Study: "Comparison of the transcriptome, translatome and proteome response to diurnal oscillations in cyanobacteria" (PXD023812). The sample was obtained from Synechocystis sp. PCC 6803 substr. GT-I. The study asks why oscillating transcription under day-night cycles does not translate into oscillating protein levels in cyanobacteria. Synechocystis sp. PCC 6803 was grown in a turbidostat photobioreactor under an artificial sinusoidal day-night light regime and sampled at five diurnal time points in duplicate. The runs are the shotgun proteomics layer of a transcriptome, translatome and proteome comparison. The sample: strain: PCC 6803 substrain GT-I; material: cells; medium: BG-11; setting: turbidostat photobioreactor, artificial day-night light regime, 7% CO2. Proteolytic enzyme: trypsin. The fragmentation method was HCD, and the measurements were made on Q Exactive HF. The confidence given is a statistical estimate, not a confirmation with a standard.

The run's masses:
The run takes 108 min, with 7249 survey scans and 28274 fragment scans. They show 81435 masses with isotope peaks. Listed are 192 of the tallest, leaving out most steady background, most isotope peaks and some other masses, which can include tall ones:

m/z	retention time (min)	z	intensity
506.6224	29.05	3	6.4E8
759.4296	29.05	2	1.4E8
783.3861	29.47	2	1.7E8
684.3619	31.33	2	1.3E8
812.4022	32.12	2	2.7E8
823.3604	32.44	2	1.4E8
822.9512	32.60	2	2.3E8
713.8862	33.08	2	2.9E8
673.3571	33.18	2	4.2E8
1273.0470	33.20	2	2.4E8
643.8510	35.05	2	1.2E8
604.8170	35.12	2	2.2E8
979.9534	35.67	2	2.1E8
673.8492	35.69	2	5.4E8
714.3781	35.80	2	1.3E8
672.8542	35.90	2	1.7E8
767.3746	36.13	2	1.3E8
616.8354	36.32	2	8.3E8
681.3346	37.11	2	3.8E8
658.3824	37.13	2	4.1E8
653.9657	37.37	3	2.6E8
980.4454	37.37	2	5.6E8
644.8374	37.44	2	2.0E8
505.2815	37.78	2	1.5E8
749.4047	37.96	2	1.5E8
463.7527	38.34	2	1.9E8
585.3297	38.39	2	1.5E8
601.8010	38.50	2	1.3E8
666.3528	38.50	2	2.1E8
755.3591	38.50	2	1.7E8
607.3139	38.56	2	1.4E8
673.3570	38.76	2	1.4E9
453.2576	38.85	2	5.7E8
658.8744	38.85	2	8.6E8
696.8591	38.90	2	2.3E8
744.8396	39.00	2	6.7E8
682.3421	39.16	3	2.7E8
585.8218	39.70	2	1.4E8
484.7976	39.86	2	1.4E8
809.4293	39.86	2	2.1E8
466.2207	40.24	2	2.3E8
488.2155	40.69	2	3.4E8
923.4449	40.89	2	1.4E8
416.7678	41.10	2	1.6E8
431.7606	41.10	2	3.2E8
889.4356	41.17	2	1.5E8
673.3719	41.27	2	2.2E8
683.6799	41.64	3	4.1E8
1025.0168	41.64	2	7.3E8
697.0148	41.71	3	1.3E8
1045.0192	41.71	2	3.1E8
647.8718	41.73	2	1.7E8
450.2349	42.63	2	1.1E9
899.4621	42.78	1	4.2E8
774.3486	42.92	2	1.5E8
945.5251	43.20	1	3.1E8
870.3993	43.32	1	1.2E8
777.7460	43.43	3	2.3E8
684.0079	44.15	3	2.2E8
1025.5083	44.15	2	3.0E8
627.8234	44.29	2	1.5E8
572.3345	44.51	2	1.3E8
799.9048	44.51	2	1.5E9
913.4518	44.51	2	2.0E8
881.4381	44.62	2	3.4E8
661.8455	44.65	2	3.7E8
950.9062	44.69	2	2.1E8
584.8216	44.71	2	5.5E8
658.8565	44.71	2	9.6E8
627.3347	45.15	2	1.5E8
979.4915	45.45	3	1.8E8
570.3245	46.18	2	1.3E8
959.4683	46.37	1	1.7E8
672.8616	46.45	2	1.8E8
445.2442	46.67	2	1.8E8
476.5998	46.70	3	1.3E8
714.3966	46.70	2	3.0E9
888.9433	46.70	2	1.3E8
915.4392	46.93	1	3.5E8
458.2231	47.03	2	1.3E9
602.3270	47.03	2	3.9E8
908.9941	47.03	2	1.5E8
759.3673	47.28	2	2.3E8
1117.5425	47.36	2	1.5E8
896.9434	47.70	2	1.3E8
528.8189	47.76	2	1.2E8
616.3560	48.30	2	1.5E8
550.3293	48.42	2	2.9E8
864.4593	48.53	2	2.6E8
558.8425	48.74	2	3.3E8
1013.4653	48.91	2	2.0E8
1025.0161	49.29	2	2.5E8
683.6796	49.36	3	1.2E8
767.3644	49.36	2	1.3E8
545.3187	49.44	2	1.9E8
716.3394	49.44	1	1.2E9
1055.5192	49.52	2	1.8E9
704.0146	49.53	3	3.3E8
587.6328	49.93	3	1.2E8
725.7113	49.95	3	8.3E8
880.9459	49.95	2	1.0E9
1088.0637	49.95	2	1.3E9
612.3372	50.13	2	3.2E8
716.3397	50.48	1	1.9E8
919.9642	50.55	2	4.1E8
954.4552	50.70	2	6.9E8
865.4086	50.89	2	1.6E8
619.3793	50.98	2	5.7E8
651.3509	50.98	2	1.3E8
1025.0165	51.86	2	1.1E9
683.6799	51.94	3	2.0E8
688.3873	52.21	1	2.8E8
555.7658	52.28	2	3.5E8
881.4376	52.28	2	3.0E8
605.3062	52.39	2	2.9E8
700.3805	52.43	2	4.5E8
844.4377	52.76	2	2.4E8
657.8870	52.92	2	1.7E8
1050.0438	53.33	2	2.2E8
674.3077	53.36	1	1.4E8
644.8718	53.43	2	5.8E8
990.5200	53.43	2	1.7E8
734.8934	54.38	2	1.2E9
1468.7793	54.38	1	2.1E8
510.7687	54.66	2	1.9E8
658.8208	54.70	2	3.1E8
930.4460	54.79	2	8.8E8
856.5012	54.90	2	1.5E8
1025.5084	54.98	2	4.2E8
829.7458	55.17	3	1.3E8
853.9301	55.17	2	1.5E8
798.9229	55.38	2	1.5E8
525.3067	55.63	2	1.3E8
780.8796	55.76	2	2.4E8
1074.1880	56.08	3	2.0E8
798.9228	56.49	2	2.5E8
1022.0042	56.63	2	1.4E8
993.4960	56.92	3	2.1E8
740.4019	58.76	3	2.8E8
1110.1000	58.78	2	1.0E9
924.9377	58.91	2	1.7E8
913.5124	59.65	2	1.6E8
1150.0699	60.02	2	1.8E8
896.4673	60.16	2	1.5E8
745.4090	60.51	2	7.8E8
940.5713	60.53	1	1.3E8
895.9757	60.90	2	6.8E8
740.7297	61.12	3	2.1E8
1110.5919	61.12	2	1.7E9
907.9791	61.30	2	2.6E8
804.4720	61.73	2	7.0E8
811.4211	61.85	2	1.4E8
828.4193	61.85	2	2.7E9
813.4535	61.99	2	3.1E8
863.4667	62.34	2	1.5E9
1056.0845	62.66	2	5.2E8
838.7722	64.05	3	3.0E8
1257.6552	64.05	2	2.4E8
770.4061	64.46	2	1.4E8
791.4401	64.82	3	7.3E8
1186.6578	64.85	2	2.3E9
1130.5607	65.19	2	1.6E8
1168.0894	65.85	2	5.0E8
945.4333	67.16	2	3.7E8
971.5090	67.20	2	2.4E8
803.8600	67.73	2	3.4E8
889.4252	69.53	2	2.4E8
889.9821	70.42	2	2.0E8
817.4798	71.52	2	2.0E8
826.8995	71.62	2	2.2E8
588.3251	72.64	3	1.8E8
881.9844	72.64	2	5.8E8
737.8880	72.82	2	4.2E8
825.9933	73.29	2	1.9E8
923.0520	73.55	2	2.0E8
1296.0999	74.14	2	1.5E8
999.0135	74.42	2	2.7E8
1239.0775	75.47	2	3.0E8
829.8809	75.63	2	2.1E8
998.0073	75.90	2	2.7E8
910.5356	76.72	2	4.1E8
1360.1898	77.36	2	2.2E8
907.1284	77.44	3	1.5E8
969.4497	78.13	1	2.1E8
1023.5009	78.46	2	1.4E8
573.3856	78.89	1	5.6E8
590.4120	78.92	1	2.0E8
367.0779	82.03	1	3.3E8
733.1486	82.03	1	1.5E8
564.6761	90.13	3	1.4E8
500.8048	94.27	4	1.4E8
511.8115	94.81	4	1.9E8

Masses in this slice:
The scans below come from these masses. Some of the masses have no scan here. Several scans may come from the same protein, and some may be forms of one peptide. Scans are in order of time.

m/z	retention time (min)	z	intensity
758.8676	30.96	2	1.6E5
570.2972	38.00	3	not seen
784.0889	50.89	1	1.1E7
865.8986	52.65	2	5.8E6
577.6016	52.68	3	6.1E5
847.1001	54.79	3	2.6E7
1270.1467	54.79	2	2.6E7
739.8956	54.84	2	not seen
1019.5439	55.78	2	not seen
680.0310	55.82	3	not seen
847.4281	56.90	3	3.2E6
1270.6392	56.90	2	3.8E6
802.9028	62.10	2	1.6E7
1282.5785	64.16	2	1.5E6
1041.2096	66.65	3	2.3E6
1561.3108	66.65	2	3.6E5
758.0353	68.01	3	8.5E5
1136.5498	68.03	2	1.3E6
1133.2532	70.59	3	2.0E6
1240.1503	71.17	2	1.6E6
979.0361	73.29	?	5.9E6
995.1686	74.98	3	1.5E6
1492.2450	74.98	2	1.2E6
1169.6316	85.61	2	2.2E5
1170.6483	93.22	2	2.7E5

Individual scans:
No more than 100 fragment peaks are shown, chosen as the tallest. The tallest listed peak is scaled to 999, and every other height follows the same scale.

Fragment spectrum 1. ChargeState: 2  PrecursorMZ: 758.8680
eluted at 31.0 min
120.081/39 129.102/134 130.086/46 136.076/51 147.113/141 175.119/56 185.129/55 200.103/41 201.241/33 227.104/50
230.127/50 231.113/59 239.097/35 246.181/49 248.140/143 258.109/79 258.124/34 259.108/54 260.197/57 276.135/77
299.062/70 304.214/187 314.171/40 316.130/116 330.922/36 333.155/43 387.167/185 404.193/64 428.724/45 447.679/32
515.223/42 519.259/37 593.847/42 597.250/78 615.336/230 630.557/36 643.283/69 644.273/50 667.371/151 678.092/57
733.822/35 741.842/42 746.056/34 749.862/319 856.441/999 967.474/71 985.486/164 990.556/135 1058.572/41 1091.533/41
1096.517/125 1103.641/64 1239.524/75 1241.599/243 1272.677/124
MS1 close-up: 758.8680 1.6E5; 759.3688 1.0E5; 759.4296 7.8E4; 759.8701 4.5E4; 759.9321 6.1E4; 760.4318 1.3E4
Annotated peaks: 147.113 [y1], 260.197 [y2], 615.336 [y5], 856.441 [y8], 428.724 [y8++], 985.486 [y9], 1241.599 [y12], 276.135 [b2], 333.155 [b3], 404.193 [b4], 129.102 [y1-H2O], 130.086 [y1-NH3], 967.474 [y9-H2O], 1096.517 [y10-NH3], 258.124 [b2-H2O], 259.108 [b2-NH3], 316.130 [b3-NH3], 387.167 [b4-NH3], 515.223 [b5-NH3], 643.283 [b6-H2O], 644.273 [b6-NH3], 1239.524 [b12-H2O], 248.140 [a2], 749.862 [precursor-H2O++], 200.103 [internal-AQ], 227.104 [internal-EP], 258.109 [internal-QE], 597.250 [internal-PGSPEE], 120.081 [imm F]
Hits:
- QFGAQEPGSPEEIK: 0.99
From: Hydroperoxy fatty acid reductase Gpx2 (gpx2, P73824)

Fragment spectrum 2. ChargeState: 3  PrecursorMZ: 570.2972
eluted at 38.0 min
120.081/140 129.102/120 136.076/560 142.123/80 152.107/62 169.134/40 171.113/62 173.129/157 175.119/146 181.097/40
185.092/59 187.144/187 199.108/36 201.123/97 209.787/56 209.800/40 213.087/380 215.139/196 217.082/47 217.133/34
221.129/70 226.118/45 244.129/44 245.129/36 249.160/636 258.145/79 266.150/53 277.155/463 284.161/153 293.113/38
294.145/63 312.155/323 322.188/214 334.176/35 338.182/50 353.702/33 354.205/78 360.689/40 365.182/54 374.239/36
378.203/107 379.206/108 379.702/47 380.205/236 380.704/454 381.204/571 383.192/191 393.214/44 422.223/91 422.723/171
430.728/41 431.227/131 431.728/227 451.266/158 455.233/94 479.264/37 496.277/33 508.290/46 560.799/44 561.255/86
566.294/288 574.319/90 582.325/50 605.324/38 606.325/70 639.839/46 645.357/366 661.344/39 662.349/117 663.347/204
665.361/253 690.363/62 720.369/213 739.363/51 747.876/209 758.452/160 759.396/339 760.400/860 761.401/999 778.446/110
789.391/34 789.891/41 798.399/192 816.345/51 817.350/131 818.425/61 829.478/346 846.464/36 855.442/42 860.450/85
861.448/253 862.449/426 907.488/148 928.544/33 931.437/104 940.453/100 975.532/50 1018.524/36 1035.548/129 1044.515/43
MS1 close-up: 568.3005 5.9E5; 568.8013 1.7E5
Annotated peaks: 175.119 [y1], 338.182 [y2], 451.266 [y3], 566.294 [y4], 665.361 [y5], 778.446 [y6], 907.488 [y7], 1035.548 [y8], 582.325 [y9++], 639.839 [y10++], 690.363 [y11++], 747.876 [y12++], 798.399 [y13++], 215.139 [b2], 931.437 [b8], 1044.515 [b9], 1018.524 [y8-NH3], 739.363 [y12-NH3++], 789.391 [y13-H2O++], 789.891 [y13-NH3++], 312.155 [b3-H2O], 187.144 [a2], 136.076 [imm Y]
Hits:
- LTDTDKQELVDLYR: 0.99
From: Slr1557 protein (slr1557, P74588)
Probable co-eluting peptide: SLGYPDGIYR (2+, m/z 570.79): 201.123 [b2], 258.145 [b3], 508.290 [y4], 720.369 [y6], 940.453 [y8]

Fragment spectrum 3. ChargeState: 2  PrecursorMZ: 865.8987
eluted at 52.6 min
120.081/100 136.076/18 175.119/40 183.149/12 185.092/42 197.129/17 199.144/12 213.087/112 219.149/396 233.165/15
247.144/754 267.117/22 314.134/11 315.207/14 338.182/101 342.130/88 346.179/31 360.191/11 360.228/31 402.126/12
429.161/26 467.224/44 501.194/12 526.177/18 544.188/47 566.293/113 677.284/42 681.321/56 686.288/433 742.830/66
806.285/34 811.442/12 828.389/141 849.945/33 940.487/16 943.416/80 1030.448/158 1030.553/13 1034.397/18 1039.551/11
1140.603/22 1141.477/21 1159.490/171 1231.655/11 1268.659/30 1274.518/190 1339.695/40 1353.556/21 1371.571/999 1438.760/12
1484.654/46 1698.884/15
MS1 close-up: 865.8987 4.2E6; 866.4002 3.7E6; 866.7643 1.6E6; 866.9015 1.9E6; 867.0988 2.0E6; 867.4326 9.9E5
Annotated peaks: 175.119 [y1], 338.182 [y2], 467.224 [y3], 566.293 [y4], 681.321 [y5], 828.389 [y6], 943.416 [y7], 1030.448 [y8], 1159.490 [y9], 1274.518 [y10], 1371.571 [y11], 686.288 [y11++], 1484.654 [y12], 742.830 [y12++], 247.144 [b2], 360.228 [b3], 1141.477 [y9-H2O], 1353.556 [y11-H2O], 677.284 [y11-H2O++], 219.149 [a2], 185.092 [internal-PD-CO], 213.087 [internal-PD], 342.130 [internal-PDE], 429.161 [internal-PDES], 544.188 [internal-PDESD], 120.081 [imm F], 136.076 [imm Y]
Hits:
- VFIPDESDFDVEYR: 0.99
From: Ssr2554 protein (ssr2554, P73961)
Probable co-eluting peptide: DGDNVTIGQPYVAGATVEGEILSHR (3+, m/z 866.76): 402.126 [b4], 501.194 [b5], 811.442 [y7], 940.487 [y8], 1039.551 [y9], 1140.603 [y10], 1268.659 [y12], 1339.695 [y13], 1438.760 [y14], 1698.884 [y16]

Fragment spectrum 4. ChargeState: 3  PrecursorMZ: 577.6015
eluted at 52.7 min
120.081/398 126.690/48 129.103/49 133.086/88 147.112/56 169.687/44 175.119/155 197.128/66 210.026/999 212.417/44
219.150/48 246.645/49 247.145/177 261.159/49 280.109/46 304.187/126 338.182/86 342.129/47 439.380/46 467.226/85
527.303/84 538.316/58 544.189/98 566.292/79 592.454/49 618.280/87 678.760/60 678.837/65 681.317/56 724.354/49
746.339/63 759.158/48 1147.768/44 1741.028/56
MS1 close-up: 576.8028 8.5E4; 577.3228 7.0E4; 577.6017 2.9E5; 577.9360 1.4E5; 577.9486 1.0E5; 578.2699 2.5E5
The same neutral mass as scan 3, in a different charge state and at about the same time. Recurring here: that scan's b2, y1, y2, y3, y4 and y5.
Annotated peaks: 175.119 [y1], 338.182 [y2], 467.226 [y3], 566.292 [y4], 681.317 [y5], 247.145 [b2], 219.150 [a2], 342.129 [internal-PDE], 544.189 [internal-PDESD], 120.081 [imm F]
Hits:
- VFIPDESDFDVEYR: 0.90
From: Ssr2554 protein (ssr2554, P73961)

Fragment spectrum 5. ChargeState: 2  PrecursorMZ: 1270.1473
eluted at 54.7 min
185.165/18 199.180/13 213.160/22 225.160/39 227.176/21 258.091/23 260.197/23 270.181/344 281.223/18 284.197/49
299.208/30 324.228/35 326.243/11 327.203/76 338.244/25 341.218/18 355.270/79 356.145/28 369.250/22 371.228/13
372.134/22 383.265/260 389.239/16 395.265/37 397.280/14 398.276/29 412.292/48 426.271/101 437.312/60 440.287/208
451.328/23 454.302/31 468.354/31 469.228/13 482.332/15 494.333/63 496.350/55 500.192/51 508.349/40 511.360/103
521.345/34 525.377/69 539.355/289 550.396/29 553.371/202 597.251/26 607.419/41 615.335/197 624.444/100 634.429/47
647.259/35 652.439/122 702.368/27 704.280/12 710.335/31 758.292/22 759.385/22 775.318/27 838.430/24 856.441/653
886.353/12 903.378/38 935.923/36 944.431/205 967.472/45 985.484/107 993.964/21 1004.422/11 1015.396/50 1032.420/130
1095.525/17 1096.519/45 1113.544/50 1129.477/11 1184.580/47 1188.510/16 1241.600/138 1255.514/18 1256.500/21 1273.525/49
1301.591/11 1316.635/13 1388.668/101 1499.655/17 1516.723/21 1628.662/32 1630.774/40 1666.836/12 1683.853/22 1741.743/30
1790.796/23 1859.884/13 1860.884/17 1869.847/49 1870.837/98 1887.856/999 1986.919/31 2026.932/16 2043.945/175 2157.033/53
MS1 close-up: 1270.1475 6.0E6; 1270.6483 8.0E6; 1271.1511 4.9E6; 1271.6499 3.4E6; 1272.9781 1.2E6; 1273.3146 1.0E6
Relative to scan 1, this peptide measures about 1022.56 Da heavier. Recurring here: that scan's y2, y5, y8, y9 and y12.
Annotated peaks: 260.197 [y2], 389.239 [y3], 615.335 [y5], 702.368 [y6], 759.385 [y7], 856.441 [y8], 985.484 [y9], 1113.544 [y10], 1184.580 [y11], 1241.600 [y12], 1388.668 [y13], 1516.723 [y14], 1630.774 [y15], 1790.796 [y16], 1887.856 [y17], 944.431 [y17++], 1986.919 [y18], 993.964 [y18++], 2043.945 [y19], 2157.033 [y20], 270.181 [b3], 383.265 [b4], 496.350 [b5], 553.371 [b6], 652.439 [b7], 1683.853 [b16], 371.228 [y3-H2O], 838.430 [y8-H2O], 967.472 [y9-H2O], 1095.525 [y10-H2O], 1096.519 [y10-NH3], 1869.847 [y17-H2O], 1870.837 [y17-NH3], 935.923 [y17-NH3++], 2026.932 [y19-NH3], 634.429 [b7-H2O], 1666.836 [b16-NH3], 355.270 [a4], 468.354 [a5], 525.377 [a6], 624.444 [a7], 185.165 [internal-LV-CO], 199.180 [internal-II-CO], 213.160 [internal-LV], 227.176 [internal-II], 258.091 [internal-PC[Carbamidomethyl]], 284.197 [internal-IIG], 326.243 [internal-LVI], 356.145 [internal-PEE], 372.134 [internal-PC[Carbamidomethyl]N], 469.228 [internal-PEEI], 500.192 [internal-PC[Carbamidomethyl]NQ], 597.251 [internal-PGSPEE], 647.259 [internal-PC[Carbamidomethyl]NQF], 704.280 [internal-PC[Carbamidomethyl]NQFG]
Hits:
- GLVIIGVPC[Carbamidomethyl]NQFGAQEPGSPEEIK: 0.99
From: Hydroperoxy fatty acid reductase Gpx2 (gpx2, P73824)

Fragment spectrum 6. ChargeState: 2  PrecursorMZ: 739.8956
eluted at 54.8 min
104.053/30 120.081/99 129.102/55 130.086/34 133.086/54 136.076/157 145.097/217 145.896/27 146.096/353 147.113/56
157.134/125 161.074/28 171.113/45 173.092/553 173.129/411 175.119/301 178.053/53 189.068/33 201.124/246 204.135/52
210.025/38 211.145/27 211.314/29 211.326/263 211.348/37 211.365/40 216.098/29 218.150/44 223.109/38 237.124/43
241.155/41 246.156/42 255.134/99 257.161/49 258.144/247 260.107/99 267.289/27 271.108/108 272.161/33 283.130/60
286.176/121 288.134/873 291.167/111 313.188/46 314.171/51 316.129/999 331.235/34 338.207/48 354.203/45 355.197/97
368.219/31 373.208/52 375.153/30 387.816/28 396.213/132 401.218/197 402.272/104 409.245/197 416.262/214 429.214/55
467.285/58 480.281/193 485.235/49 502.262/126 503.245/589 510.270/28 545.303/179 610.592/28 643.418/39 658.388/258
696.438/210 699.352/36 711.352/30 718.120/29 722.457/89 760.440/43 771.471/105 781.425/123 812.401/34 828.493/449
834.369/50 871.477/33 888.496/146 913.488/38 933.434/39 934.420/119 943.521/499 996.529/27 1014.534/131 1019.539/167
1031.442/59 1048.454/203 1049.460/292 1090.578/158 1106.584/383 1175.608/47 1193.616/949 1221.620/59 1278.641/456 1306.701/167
Annotated peaks: 175.119 [y1], 246.156 [y2], 416.262 [y4], 545.303 [y5], 658.388 [y6], 771.471 [y7], 828.493 [y8], 943.521 [y9], 1106.584 [y10], 1193.616 [y11], 1306.701 [y12], 173.092 [b2], 286.176 [b3], 373.208 [b4], 1175.608 [y11-H2O], 355.197 [b4-H2O], 145.097 [a2], 272.161 [internal-AIS], 136.076 [imm Y]
Hits:
- TAISYDGLIEGLAR: 0.99
From: Esterase (sll0644, P72953)

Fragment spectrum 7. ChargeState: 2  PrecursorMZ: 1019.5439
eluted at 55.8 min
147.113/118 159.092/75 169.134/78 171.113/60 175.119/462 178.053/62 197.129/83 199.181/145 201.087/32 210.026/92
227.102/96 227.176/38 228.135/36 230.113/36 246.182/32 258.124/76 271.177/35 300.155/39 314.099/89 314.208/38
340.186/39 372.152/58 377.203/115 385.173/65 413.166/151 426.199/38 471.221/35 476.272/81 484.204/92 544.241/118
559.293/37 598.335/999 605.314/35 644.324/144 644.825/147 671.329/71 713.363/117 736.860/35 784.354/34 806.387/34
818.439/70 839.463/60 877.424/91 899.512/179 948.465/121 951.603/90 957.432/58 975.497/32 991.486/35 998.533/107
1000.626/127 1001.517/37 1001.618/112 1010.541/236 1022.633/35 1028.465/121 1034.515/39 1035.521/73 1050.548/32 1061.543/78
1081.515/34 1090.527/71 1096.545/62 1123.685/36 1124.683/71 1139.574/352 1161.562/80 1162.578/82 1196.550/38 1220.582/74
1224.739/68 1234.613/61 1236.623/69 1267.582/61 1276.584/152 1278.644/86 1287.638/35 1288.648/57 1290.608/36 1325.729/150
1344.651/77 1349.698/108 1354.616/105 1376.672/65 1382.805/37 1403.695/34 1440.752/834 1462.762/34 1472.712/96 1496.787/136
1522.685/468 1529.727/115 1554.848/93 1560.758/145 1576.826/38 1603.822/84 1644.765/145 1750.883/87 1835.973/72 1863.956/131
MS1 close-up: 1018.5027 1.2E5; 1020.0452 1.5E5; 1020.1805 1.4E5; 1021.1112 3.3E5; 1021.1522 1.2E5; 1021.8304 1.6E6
Annotated peaks: 175.119 [y1], 598.335 [y4], 713.363 [y5], 1139.574 [y9], 227.176 [b2], 314.208 [b3], 559.293 [b5], 899.512 [b8], 1325.729 [b12], 1440.752 [b13], 1603.822 [b14], 1750.883 [b15], 1863.956 [b16], 271.177 [y2-NH3], 1278.644 [y10-NH3], 1462.762 [y12-NH3], 1576.826 [y13-NH3], 199.181 [a2], 1835.973 [a16], 1010.541 [precursor-H2O++]
Hits:
- LISMNLARPSLEDYFIR: 0.99
From: Uncharacterized ABC transporter ATP-binding protein sll0415 (sll0415, P22040)

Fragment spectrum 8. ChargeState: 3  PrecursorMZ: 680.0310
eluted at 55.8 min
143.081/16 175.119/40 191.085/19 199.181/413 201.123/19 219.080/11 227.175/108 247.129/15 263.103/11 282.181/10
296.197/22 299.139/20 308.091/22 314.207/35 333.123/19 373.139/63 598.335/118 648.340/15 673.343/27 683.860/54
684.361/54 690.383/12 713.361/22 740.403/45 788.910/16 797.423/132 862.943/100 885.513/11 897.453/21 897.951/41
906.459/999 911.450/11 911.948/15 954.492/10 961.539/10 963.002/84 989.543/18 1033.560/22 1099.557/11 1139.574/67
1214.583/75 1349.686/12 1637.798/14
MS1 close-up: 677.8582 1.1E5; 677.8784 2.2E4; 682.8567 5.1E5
The same neutral mass as scan 7, at another charge and at about the same time. The peaks in common include scan 7's b2, b3, y1, y4, y5 and y9.
Annotated peaks: 175.119 [y1], 598.335 [y4], 713.361 [y5], 1139.574 [y9], 648.340 [y10++], 683.860 [y11++], 740.403 [y12++], 797.423 [y13++], 862.943 [y14++], 906.459 [y15++], 963.002 [y16++], 227.175 [b2], 314.207 [b3], 1349.686 [y11-NH3], 788.910 [y13-NH3++], 897.453 [y15-H2O++], 897.951 [y15-NH3++], 954.492 [y16-NH3++], 296.197 [b3-H2O], 199.181 [a2], 191.085 [internal-SM-CO], 201.123 [internal-IS], 219.080 [internal-SM], 333.123 [internal-SMN], 684.361 [y11++ isotope]
Hits:
- LISMNLARPSLEDYFIR: 0.99
From: Uncharacterized ABC transporter ATP-binding protein sll0415 (sll0415, P22040)

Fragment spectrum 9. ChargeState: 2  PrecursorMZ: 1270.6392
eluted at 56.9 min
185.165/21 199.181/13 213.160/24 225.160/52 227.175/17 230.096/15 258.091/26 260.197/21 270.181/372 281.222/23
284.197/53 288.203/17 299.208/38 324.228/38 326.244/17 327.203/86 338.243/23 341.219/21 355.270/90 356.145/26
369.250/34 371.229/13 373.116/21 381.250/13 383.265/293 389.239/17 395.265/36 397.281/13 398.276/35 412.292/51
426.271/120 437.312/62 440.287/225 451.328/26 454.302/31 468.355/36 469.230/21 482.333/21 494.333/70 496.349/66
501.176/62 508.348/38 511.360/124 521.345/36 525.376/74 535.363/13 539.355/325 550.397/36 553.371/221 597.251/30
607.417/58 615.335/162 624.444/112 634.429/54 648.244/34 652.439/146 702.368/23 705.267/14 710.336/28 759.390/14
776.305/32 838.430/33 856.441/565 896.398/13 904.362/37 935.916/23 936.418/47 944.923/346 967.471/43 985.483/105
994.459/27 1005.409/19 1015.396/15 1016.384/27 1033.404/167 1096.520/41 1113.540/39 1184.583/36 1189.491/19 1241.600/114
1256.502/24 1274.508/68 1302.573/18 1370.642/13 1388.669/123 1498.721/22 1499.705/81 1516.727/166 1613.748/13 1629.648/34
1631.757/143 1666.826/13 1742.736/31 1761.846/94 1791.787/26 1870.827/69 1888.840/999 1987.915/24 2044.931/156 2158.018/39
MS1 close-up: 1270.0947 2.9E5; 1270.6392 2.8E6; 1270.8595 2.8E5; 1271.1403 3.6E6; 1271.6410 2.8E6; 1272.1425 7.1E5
Relative to scan 5, the neutral mass is about 0.98 Da heavier. Recurring here: that scan's y7, y8, y9, y10, y11, y12, y13 and y14. Shifted by that mass, divided by the ion's charge: scan 5's y15 to 1631.757, y16 to 1791.787, y17 to 1888.840, y17++ to 944.923, y18 to 1987.915.
Annotated peaks: 260.197 [y2], 389.239 [y3], 615.335 [y5], 702.368 [y6], 759.390 [y7], 856.441 [y8], 985.483 [y9], 1113.540 [y10], 1184.583 [y11], 1241.600 [y12], 1388.669 [y13], 1516.727 [y14], 1631.757 [y15], 1791.787 [y16], 896.398 [y16++], 1888.840 [y17], 944.923 [y17++], 1987.915 [y18], 994.459 [y18++], 2044.931 [y19], 2158.018 [y20], 270.181 [b3], 383.265 [b4], 496.349 [b5], 553.371 [b6], 652.439 [b7], 371.229 [y3-H2O], 838.430 [y8-H2O], 967.471 [y9-H2O], 1096.520 [y10-NH3], 1498.721 [y14-H2O], 1499.705 [y14-NH3], 1613.748 [y15-H2O], 1870.827 [y17-H2O], 935.916 [y17-H2O++], 936.418 [y17-NH3++], 535.363 [b6-H2O], 634.429 [b7-H2O], 1666.826 [b16-H2O], 355.270 [a4], 468.355 [a5], 525.376 [a6], 624.444 [a7], 185.165 [internal-LV-CO], 199.181 [internal-II-CO], 213.160 [internal-LV], 227.175 [internal-II], 230.096 [internal-PC[Carbamidomethyl]-CO], 258.091 [internal-PC[Carbamidomethyl]], 284.197 [internal-IIG], 326.244 [internal-LVI], 356.145 [internal-PEE], 373.116 [internal-PC[Carbamidomethyl]N[Deamidated]], 469.230 [internal-PEEI], 501.176 [internal-PC[Carbamidomethyl]N[Deamidated]Q], 597.251 [internal-PGSPEE], 648.244 [internal-PC[Carbamidomethyl]N[Deamidated]QF], 705.267 [internal-PC[Carbamidomethyl]N[Deamidated]QFG]
Hits:
- GLVIIGVPC[Carbamidomethyl]N[Deamidated]QFGAQEPGSPEEIK: 0.99
From: Hydroperoxy fatty acid reductase Gpx2 (gpx2, P73824)

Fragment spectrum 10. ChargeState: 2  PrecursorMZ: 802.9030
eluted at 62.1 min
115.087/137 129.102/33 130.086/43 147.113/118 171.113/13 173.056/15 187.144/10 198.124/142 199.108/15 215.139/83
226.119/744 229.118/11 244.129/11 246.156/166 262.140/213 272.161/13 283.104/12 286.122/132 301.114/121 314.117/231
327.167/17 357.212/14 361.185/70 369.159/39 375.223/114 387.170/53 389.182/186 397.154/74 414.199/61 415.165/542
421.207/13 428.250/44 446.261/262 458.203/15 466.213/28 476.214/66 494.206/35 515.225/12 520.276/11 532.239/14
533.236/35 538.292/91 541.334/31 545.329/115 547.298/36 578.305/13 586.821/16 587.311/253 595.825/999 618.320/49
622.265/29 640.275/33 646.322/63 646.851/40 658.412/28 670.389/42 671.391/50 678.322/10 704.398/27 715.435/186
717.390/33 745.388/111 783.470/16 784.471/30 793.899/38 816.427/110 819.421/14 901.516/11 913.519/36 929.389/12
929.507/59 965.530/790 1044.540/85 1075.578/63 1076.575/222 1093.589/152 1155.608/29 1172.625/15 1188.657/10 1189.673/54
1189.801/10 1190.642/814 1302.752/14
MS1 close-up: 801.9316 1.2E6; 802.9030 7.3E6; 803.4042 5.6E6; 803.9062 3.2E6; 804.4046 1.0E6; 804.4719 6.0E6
Annotated peaks: 147.113 [y1], 262.140 [y2], 375.223 [y3], 446.261 [y4], 545.329 [y5], 658.412 [y6], 715.435 [y7], 965.530 [y9], 1093.589 [y10], 547.298 [y10++], 1190.642 [y11], 595.825 [y11++], 314.117 [b3], 415.165 [b4], 640.275 [b6], 129.102 [y1-H2O], 130.086 [y1-NH3], 244.129 [y2-H2O], 357.212 [y3-H2O], 428.250 [y4-H2O], 1075.578 [y10-H2O], 538.292 [y10-H2O++], 1172.625 [y11-H2O], 586.821 [y11-H2O++], 587.311 [y11-NH3++], 397.154 [b4-H2O], 494.206 [b5-H2O], 622.265 [b6-H2O], 929.389 [b9-H2O], 286.122 [a3], 387.170 [a4], 793.899 [precursor-H2O++], 171.113 [internal-GL], 187.144 [internal-LT-CO], 198.124 [internal-PQ-CO], 199.108 [internal-TP], 215.139 [internal-LT], 226.119 [internal-PQ], 229.118 [internal-LD], 272.161 [internal-GLT], 327.167 [internal-TPQ], 389.182 [internal-PQY], 421.207 [internal-YSGL], 476.214 [internal-PQYS], 533.236 [internal-PQYSG], 646.322 [internal-PQYSGL]
Hits:
- C[Pyro-carbamidomethyl]GLTPQYSGLVALDK: 0.70
- another sequence or form: 0.30
From: Hydroperoxy fatty acid reductase Gpx2 (gpx2, P73824), if the peptide is right

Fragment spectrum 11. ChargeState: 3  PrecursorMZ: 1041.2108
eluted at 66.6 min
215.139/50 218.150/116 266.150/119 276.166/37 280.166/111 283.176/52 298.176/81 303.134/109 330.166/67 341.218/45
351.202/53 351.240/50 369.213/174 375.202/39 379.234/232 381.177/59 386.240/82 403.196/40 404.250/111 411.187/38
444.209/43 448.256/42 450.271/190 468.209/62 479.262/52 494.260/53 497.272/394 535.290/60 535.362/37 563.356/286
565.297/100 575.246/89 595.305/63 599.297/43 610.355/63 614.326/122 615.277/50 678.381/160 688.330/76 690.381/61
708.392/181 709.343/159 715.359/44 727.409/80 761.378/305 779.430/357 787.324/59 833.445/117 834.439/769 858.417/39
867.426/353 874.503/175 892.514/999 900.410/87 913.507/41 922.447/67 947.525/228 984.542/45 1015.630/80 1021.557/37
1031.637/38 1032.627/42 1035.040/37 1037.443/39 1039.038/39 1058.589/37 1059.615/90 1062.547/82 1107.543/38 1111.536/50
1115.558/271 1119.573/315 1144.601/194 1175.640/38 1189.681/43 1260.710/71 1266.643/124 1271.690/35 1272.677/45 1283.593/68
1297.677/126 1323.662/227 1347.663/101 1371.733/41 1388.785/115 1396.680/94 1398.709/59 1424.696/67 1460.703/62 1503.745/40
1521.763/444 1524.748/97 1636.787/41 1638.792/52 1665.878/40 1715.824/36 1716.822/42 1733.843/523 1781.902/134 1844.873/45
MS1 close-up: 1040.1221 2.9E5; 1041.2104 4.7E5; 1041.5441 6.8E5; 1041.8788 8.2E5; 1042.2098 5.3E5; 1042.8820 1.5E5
Annotated peaks: 218.150 [y2], 404.250 [y4], 535.290 [y5], 834.439 [y8], 947.525 [y9], 1062.547 [y10], 1119.573 [y11], 1266.643 [y12], 1323.662 [y13], 1521.763 [y15], 761.378 [y15++], 1636.787 [y16], 1733.843 [y17], 867.426 [y17++], 1115.558 [y22++], 215.139 [b2], 330.166 [b3], 595.305 [b6], 708.392 [b7], 779.430 [b8], 892.514 [b9], 1189.681 [b12], 1260.710 [b13], 1388.785 [b14], 386.240 [y4-H2O], 1503.745 [y15-H2O], 1715.824 [y17-H2O], 1716.822 [y17-NH3], 858.417 [y17-H2O++], 1844.873 [y18-NH3], 922.447 [y18-H2O++], 690.381 [b7-H2O], 874.503 [b9-H2O], 1058.589 [b11-H2O], 266.150 [internal-PPA], 280.166 [internal-IPS-H2O], 298.176 [internal-IPS], 369.213 [internal-AIPS], 379.234 [internal-PPAI], 381.177 [internal-DPPA], 403.196 [internal-PTGF], 411.187 [internal-PDPT], 450.271 [internal-PPAIA], 468.209 [internal-PDPTG], 497.272 [internal-PSLAQ], 563.356 [internal-PPAIAI], 575.246 [internal-PTGFGD], 615.277 [internal-PDPTGF]
Hits:
- TIDPPAIAIPSLAQPDPTGFGDIPTTMSVAK: 0.99
From: Slr1557 protein (slr1557, P74588)

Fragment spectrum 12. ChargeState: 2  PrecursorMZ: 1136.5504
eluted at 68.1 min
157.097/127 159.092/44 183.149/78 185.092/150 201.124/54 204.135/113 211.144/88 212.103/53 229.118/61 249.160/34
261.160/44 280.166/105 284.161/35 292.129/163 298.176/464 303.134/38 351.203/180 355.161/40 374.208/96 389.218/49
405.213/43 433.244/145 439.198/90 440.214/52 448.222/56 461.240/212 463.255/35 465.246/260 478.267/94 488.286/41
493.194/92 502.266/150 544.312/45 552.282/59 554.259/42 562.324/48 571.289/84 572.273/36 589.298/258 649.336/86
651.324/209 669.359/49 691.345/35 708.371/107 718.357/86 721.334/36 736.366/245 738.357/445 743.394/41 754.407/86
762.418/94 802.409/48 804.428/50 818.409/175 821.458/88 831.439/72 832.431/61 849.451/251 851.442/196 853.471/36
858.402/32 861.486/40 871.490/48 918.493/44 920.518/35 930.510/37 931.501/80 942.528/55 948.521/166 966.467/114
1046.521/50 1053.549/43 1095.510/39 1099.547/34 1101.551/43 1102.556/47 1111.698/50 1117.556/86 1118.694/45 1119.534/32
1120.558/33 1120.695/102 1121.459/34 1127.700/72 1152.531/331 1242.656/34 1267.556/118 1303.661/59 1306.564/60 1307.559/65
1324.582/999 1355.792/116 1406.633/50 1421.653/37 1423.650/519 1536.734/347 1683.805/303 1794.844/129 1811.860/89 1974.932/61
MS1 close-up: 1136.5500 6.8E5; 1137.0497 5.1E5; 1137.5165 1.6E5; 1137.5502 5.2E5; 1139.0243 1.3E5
Annotated peaks: 204.135 [y2], 351.203 [y3], 465.246 [y4], 651.324 [y5], 738.357 [y6], 851.442 [y7], 966.467 [y8], 1095.510 [y9], 1152.531 [y10], 1267.556 [y11], 1324.582 [y12], 1423.650 [y13], 1536.734 [y14], 1683.805 [y15], 1811.860 [y16], 1974.932 [y17], 185.092 [b2], 298.176 [b3], 461.240 [b4], 589.298 [b5], 736.366 [b6], 849.451 [b7], 948.521 [b8], 1120.558 [b10], 1421.653 [b13], 448.222 [y4-NH3], 721.334 [y6-NH3], 1306.564 [y12-H2O], 1307.559 [y12-NH3], 1406.633 [y13-NH3], 1794.844 [y16-NH3], 280.166 [b3-H2O], 571.289 [b5-H2O], 572.273 [b5-NH3], 718.357 [b6-H2O], 831.439 [b7-H2O], 832.431 [b7-NH3], 930.510 [b8-H2O], 931.501 [b8-NH3], 1102.556 [b10-H2O], 157.097 [a2], 433.244 [a4], 708.371 [a6], 821.458 [a7], 920.518 [a8], 183.149 [internal-PL-CO], 201.124 [internal-IS], 211.144 [internal-PL], 261.160 [internal-FL], 292.129 [internal-YQ], 374.208 [internal-PLY], 389.218 [internal-QFL], 405.213 [internal-LYQ], 439.198 [internal-YQF], 488.286 [internal-QFLV], 502.266 [internal-PLYQ], 552.282 [internal-LYQF], 649.336 [internal-PLYQF], 762.418 [internal-PLYQFL], 159.092 [imm W]
Hits:
- SPLYQFLVGDGEDISWNFGK: 0.99
From: Hydroperoxy fatty acid reductase Gpx2 (gpx2, P73824)
Probable co-eluting peptide: DLVNDVAMQIAAC[Carbamidomethyl]PNVEYVSVADIPQEM[Oxidation]VAK (3+, m/z 1135.88): 229.118 [b2], 818.409 [y7], 858.402 [b8], 1046.521 [y9], 1099.547 [b10], 1117.556 [y10], 1303.661 [y12]

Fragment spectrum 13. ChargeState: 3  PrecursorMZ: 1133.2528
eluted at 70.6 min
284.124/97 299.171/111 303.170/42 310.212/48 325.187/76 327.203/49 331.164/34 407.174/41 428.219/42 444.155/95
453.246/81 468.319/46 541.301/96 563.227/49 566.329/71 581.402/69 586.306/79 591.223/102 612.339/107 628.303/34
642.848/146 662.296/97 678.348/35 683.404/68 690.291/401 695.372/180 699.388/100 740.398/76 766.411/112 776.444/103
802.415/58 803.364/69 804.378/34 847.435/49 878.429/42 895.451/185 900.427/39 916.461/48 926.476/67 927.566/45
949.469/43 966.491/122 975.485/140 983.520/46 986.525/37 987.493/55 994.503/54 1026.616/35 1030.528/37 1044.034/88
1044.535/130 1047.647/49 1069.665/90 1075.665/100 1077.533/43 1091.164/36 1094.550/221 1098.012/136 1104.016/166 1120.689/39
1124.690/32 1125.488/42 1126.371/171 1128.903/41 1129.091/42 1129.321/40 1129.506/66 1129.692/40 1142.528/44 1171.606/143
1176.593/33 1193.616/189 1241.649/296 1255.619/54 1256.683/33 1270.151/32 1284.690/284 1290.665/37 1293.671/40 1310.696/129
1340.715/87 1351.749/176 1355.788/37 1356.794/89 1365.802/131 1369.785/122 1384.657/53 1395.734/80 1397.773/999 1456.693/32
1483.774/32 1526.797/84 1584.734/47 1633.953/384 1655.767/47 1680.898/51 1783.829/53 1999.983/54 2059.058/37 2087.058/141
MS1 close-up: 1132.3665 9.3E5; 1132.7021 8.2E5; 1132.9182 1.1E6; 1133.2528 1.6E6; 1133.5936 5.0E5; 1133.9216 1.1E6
Annotated peaks: 986.525 [y9], 1310.696 [y12], 1999.983 [y18], 299.171 [b3], 975.485 [b8], 1171.606 [b10], 586.306 [b10++], 1284.690 [b11], 642.848 [b11++], 1397.773 [b12], 699.388 [b12++], 1680.898 [b15], 994.503 [b17++], 2087.058 [b18], 1044.034 [b18++], 1270.151 [b22++], 327.203 [y3-H2O], 1293.671 [y12-NH3], 1369.785 [a12], 2059.058 [a18], 284.124 [internal-PGE], 310.212 [internal-PVL], 325.187 [internal-QPV], 407.174 [internal-C[Carbamidomethyl]FV], 444.155 [internal-PGEC[Carbamidomethyl]], 453.246 [internal-PLNQ], 566.329 [internal-PLNQL], 591.223 [internal-PGEC[Carbamidomethyl]F], 690.291 [internal-PGEC[Carbamidomethyl]FV], 695.372 [internal-PLNQLE], 1044.535 [b18++ isotope]
Hits:
- GQLMFNRQPVLLPGEC[Carbamidomethyl]FVPLNQLEAEAQVV as its M+1 isotope: 0.90
From: Ssr2554 protein (ssr2554, P73961)

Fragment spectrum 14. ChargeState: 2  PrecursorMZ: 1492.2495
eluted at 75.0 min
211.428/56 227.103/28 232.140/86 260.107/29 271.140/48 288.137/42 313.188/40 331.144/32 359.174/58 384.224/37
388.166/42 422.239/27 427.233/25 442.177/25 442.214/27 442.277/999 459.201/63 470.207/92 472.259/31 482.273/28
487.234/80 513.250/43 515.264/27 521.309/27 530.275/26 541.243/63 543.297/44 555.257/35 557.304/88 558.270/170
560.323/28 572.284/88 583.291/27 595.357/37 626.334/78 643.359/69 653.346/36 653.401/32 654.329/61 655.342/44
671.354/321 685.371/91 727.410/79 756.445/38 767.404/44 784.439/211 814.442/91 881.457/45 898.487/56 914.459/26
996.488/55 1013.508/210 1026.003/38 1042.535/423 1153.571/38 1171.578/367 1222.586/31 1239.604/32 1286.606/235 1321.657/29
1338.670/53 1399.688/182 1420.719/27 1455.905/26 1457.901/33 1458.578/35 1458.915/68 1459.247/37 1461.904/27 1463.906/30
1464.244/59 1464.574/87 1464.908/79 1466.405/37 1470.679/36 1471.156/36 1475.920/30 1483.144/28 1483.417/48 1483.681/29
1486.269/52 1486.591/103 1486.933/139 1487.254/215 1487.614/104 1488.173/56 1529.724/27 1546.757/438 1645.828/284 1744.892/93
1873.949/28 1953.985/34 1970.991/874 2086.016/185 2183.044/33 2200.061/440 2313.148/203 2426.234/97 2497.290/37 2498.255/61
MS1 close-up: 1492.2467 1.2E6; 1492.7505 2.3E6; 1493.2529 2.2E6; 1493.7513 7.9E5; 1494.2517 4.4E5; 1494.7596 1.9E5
Annotated peaks: 232.140 [y2], 442.277 [y4], 557.304 [y5], 727.410 [y7], 814.442 [y8], 1042.535 [y10], 1171.578 [y11], 1286.606 [y12], 1399.688 [y13], 1546.757 [y14], 1645.828 [y15], 1744.892 [y16], 1873.949 [y17], 1970.991 [y18], 2086.016 [y19], 2200.061 [y20], 2313.148 [y21], 2426.234 [y22], 288.137 [b3], 359.174 [b4], 487.234 [b5], 558.270 [b6], 671.354 [b7], 784.439 [b8], 898.487 [b9], 1013.508 [b10], 1239.604 [b12], 1338.670 [b13], 1153.571 [y11-H2O], 1529.724 [y14-NH3], 2183.044 [y20-NH3], 470.207 [b5-NH3], 541.243 [b6-NH3], 653.346 [b7-H2O], 654.329 [b7-NH3], 881.457 [b9-NH3], 996.488 [b10-NH3], 1222.586 [b12-NH3], 1321.657 [b13-NH3], 1420.719 [b14-NH3], 530.275 [a6], 643.359 [a7], 756.445 [a8], 227.103 [internal-PE], 260.107 [internal-GMA], 271.140 [internal-AQA], 313.188 [internal-QAL], 331.144 [internal-MAQ], 384.224 [internal-AQAL], 388.166 [internal-GMAQ]
Hits:
- VGMAQALINDPEVVFLDEPMSGLDPLGR: 0.99
From: Uncharacterized ABC transporter ATP-binding protein sll0415 (sll0415, P22040)

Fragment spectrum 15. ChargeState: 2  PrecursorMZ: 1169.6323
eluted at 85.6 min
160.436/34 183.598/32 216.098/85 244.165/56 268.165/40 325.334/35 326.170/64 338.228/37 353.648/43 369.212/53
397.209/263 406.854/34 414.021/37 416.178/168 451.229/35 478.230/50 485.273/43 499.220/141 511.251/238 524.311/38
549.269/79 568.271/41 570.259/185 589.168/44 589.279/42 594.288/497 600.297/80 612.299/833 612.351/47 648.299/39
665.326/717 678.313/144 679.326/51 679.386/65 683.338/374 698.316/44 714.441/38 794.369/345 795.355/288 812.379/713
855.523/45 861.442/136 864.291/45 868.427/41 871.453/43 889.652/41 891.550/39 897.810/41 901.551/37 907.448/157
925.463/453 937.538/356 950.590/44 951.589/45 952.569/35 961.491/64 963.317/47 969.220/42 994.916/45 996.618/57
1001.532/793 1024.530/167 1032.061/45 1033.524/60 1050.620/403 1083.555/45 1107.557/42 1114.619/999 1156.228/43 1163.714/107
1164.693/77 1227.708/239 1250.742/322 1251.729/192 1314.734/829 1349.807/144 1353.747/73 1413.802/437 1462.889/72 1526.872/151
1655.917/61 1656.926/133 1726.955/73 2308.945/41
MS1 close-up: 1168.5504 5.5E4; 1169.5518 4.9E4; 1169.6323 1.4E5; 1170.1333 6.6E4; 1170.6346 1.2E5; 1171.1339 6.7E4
Annotated peaks: 244.165 [y2], 478.230 [y4], 549.269 [y5], 678.313 [y6], 1001.532 [y9], 1114.619 [y10], 1227.708 [y11], 1314.734 [y12], 1413.802 [y13], 1655.917 [y15], 1726.955 [y16], 326.170 [b3], 397.209 [b4], 511.251 [b5], 612.299 [b6], 683.338 [b7], 812.379 [b8], 925.463 [b9], 1024.530 [b10], 485.273 [y5-CH4SO], 937.538 [y9-CH4SO], 1050.620 [y10-CH4SO], 1250.742 [y12-CH4SO], 1349.807 [y13-CH4SO], 1462.889 [y14-CH4SO], 594.288 [b6-H2O], 665.326 [b7-H2O], 794.369 [b8-H2O], 795.355 [b8-NH3], 907.448 [b9-H2O], 369.212 [a4], 216.098 [internal-NT], 416.178 [internal-NTAE], 524.311 [internal-PLIEA]
Hits:
- [Gln->pyro-Glu]-QTLANTAELVSILPLIEASM[Oxidation]PK: 0.99
From: Slr1557 protein (slr1557, P74588)

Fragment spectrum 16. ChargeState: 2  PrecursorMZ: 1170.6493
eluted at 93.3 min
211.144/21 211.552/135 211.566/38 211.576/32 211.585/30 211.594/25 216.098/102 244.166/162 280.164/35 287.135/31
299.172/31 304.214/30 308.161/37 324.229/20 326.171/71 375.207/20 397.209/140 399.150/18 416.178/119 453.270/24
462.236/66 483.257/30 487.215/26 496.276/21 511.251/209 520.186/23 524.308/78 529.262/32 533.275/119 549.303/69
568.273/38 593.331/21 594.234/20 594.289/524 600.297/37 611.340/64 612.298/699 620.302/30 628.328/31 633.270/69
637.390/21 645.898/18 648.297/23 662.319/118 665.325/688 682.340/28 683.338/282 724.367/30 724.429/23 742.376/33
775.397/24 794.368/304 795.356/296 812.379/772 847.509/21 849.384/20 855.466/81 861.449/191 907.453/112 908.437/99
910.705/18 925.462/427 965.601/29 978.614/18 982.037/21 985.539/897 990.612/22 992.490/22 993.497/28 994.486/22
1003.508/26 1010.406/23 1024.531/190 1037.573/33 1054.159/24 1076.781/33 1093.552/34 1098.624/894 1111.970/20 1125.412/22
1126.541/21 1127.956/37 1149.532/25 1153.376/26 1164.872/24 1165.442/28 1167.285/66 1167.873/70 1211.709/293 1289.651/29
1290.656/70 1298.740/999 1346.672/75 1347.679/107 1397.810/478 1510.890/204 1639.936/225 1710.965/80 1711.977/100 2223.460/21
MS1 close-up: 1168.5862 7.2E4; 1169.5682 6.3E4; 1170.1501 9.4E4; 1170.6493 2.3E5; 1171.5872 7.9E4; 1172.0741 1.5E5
Annotated peaks: 244.166 [y2], 375.207 [y3], 462.236 [y4], 533.275 [y5], 662.319 [y6], 775.397 [y7], 985.539 [y9], 1098.624 [y10], 1211.709 [y11], 1298.740 [y12], 1397.810 [y13], 1510.890 [y14], 1639.936 [y15], 1710.965 [y16], 326.171 [b3-NH3], 397.209 [b4-NH3], 511.251 [b5-NH3], 612.298 [b6-NH3], 683.338 [b7-NH3], 812.379 [b8-NH3], 925.462 [b9-NH3], 1024.531 [b10-NH3], 211.144 [internal-LP], 216.098 [internal-NT], 287.135 [internal-ANT], 299.172 [internal-LAN], 324.229 [internal-ILP], 416.178 [internal-NTAE], 453.270 [internal-PLIE], 524.308 [internal-PLIEA], 611.340 [internal-PLIEAS], 1711.977 [y16 isotope]
Hits:
- QTLANTAELVSILPLIEASMPK as its M+1 isotope: 0.85
- Q[Deamidated]TLANTAELVSILPLIEASMPK: 0.10
Either deamidation, or the instrument picked a heavier isotope.
From: Slr1557 protein (slr1557, P74588)

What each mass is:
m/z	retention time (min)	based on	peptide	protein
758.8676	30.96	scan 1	QFGAQEPGSPEEIK	gpx2
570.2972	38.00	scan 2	LTDTDKQELVDLYR	Slr1557 protein (P74588)
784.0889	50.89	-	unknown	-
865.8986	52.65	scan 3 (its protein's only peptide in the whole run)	VFIPDESDFDVEYR	Ssr2554 protein (P73961) (rests on one peptide)
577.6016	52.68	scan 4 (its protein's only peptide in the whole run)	VFIPDESDFDVEYR	Ssr2554 protein (P73961) (rests on one peptide)
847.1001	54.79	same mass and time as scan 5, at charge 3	GLVIIGVPC[Carbamidomethyl]NQFGAQEPGSPEEIK	gpx2
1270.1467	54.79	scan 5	GLVIIGVPC[Carbamidomethyl]NQFGAQEPGSPEEIK	gpx2
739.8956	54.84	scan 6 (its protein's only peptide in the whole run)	TAISYDGLIEGLAR	Esterase (P72953) (rests on one peptide)
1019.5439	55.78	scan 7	LISMNLARPSLEDYFIR	sll0415
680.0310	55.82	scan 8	LISMNLARPSLEDYFIR	sll0415
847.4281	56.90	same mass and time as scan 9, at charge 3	GLVIIGVPC[Carbamidomethyl]N[Deamidated]QFGAQEPGSPEEIK	gpx2
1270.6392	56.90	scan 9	GLVIIGVPC[Carbamidomethyl]N[Deamidated]QFGAQEPGSPEEIK	gpx2
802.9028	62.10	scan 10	C[Pyro-carbamidomethyl]GLTPQYSGLVALDK (uncertain)	gpx2, if the peptide is right
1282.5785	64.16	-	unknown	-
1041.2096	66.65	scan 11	TIDPPAIAIPSLAQPDPTGFGDIPTTMSVAK	Slr1557 protein (P74588)
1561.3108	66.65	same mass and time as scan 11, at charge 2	TIDPPAIAIPSLAQPDPTGFGDIPTTMSVAK	Slr1557 protein (P74588)
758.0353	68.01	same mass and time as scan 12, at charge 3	SPLYQFLVGDGEDISWNFGK	gpx2
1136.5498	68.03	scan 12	SPLYQFLVGDGEDISWNFGK	gpx2
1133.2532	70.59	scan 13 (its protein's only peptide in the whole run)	GQLMFNRQPVLLPGEC[Carbamidomethyl]FVPLNQLEAEAQVV as its M+1 isotope	Ssr2554 protein (P73961) (rests on one peptide)
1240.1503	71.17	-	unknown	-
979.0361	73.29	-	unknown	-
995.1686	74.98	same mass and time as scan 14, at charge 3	VGMAQALINDPEVVFLDEPMSGLDPLGR	sll0415
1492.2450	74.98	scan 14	VGMAQALINDPEVVFLDEPMSGLDPLGR	sll0415
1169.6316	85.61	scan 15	[Gln->pyro-Glu]-QTLANTAELVSILPLIEASM[Oxidation]PK	Slr1557 protein (P74588)
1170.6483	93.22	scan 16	QTLANTAELVSILPLIEASMPK as its M+1 isotope	Slr1557 protein (P74588)

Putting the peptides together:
- Scans 1, 5, 9 and 12: 3 peptides of Hydroperoxy fatty acid reductase Gpx2 (gpx2, P73824). These scans cover residues 54-77 and 102-121 of its 154 residues. Scan 10 may belong here too.
- Scans 2, 11, 15 and 16: 3 peptides of Slr1557 protein (slr1557, P74588). These scans cover residues 10-23, 151-181 and 260-281 of its 369 residues.
- Scans 3, 4 and 13: 2 peptides of Ssr2554 protein (ssr2554, P73961). These scans cover residues 2-15 and 59-88 of its 88 residues.
- Scans 7, 8 and 14: 2 peptides of Uncharacterized ABC transporter ATP-binding protein sll0415 (sll0415, P22040). These scans cover residues 194-221 and 327-343 of its 354 residues.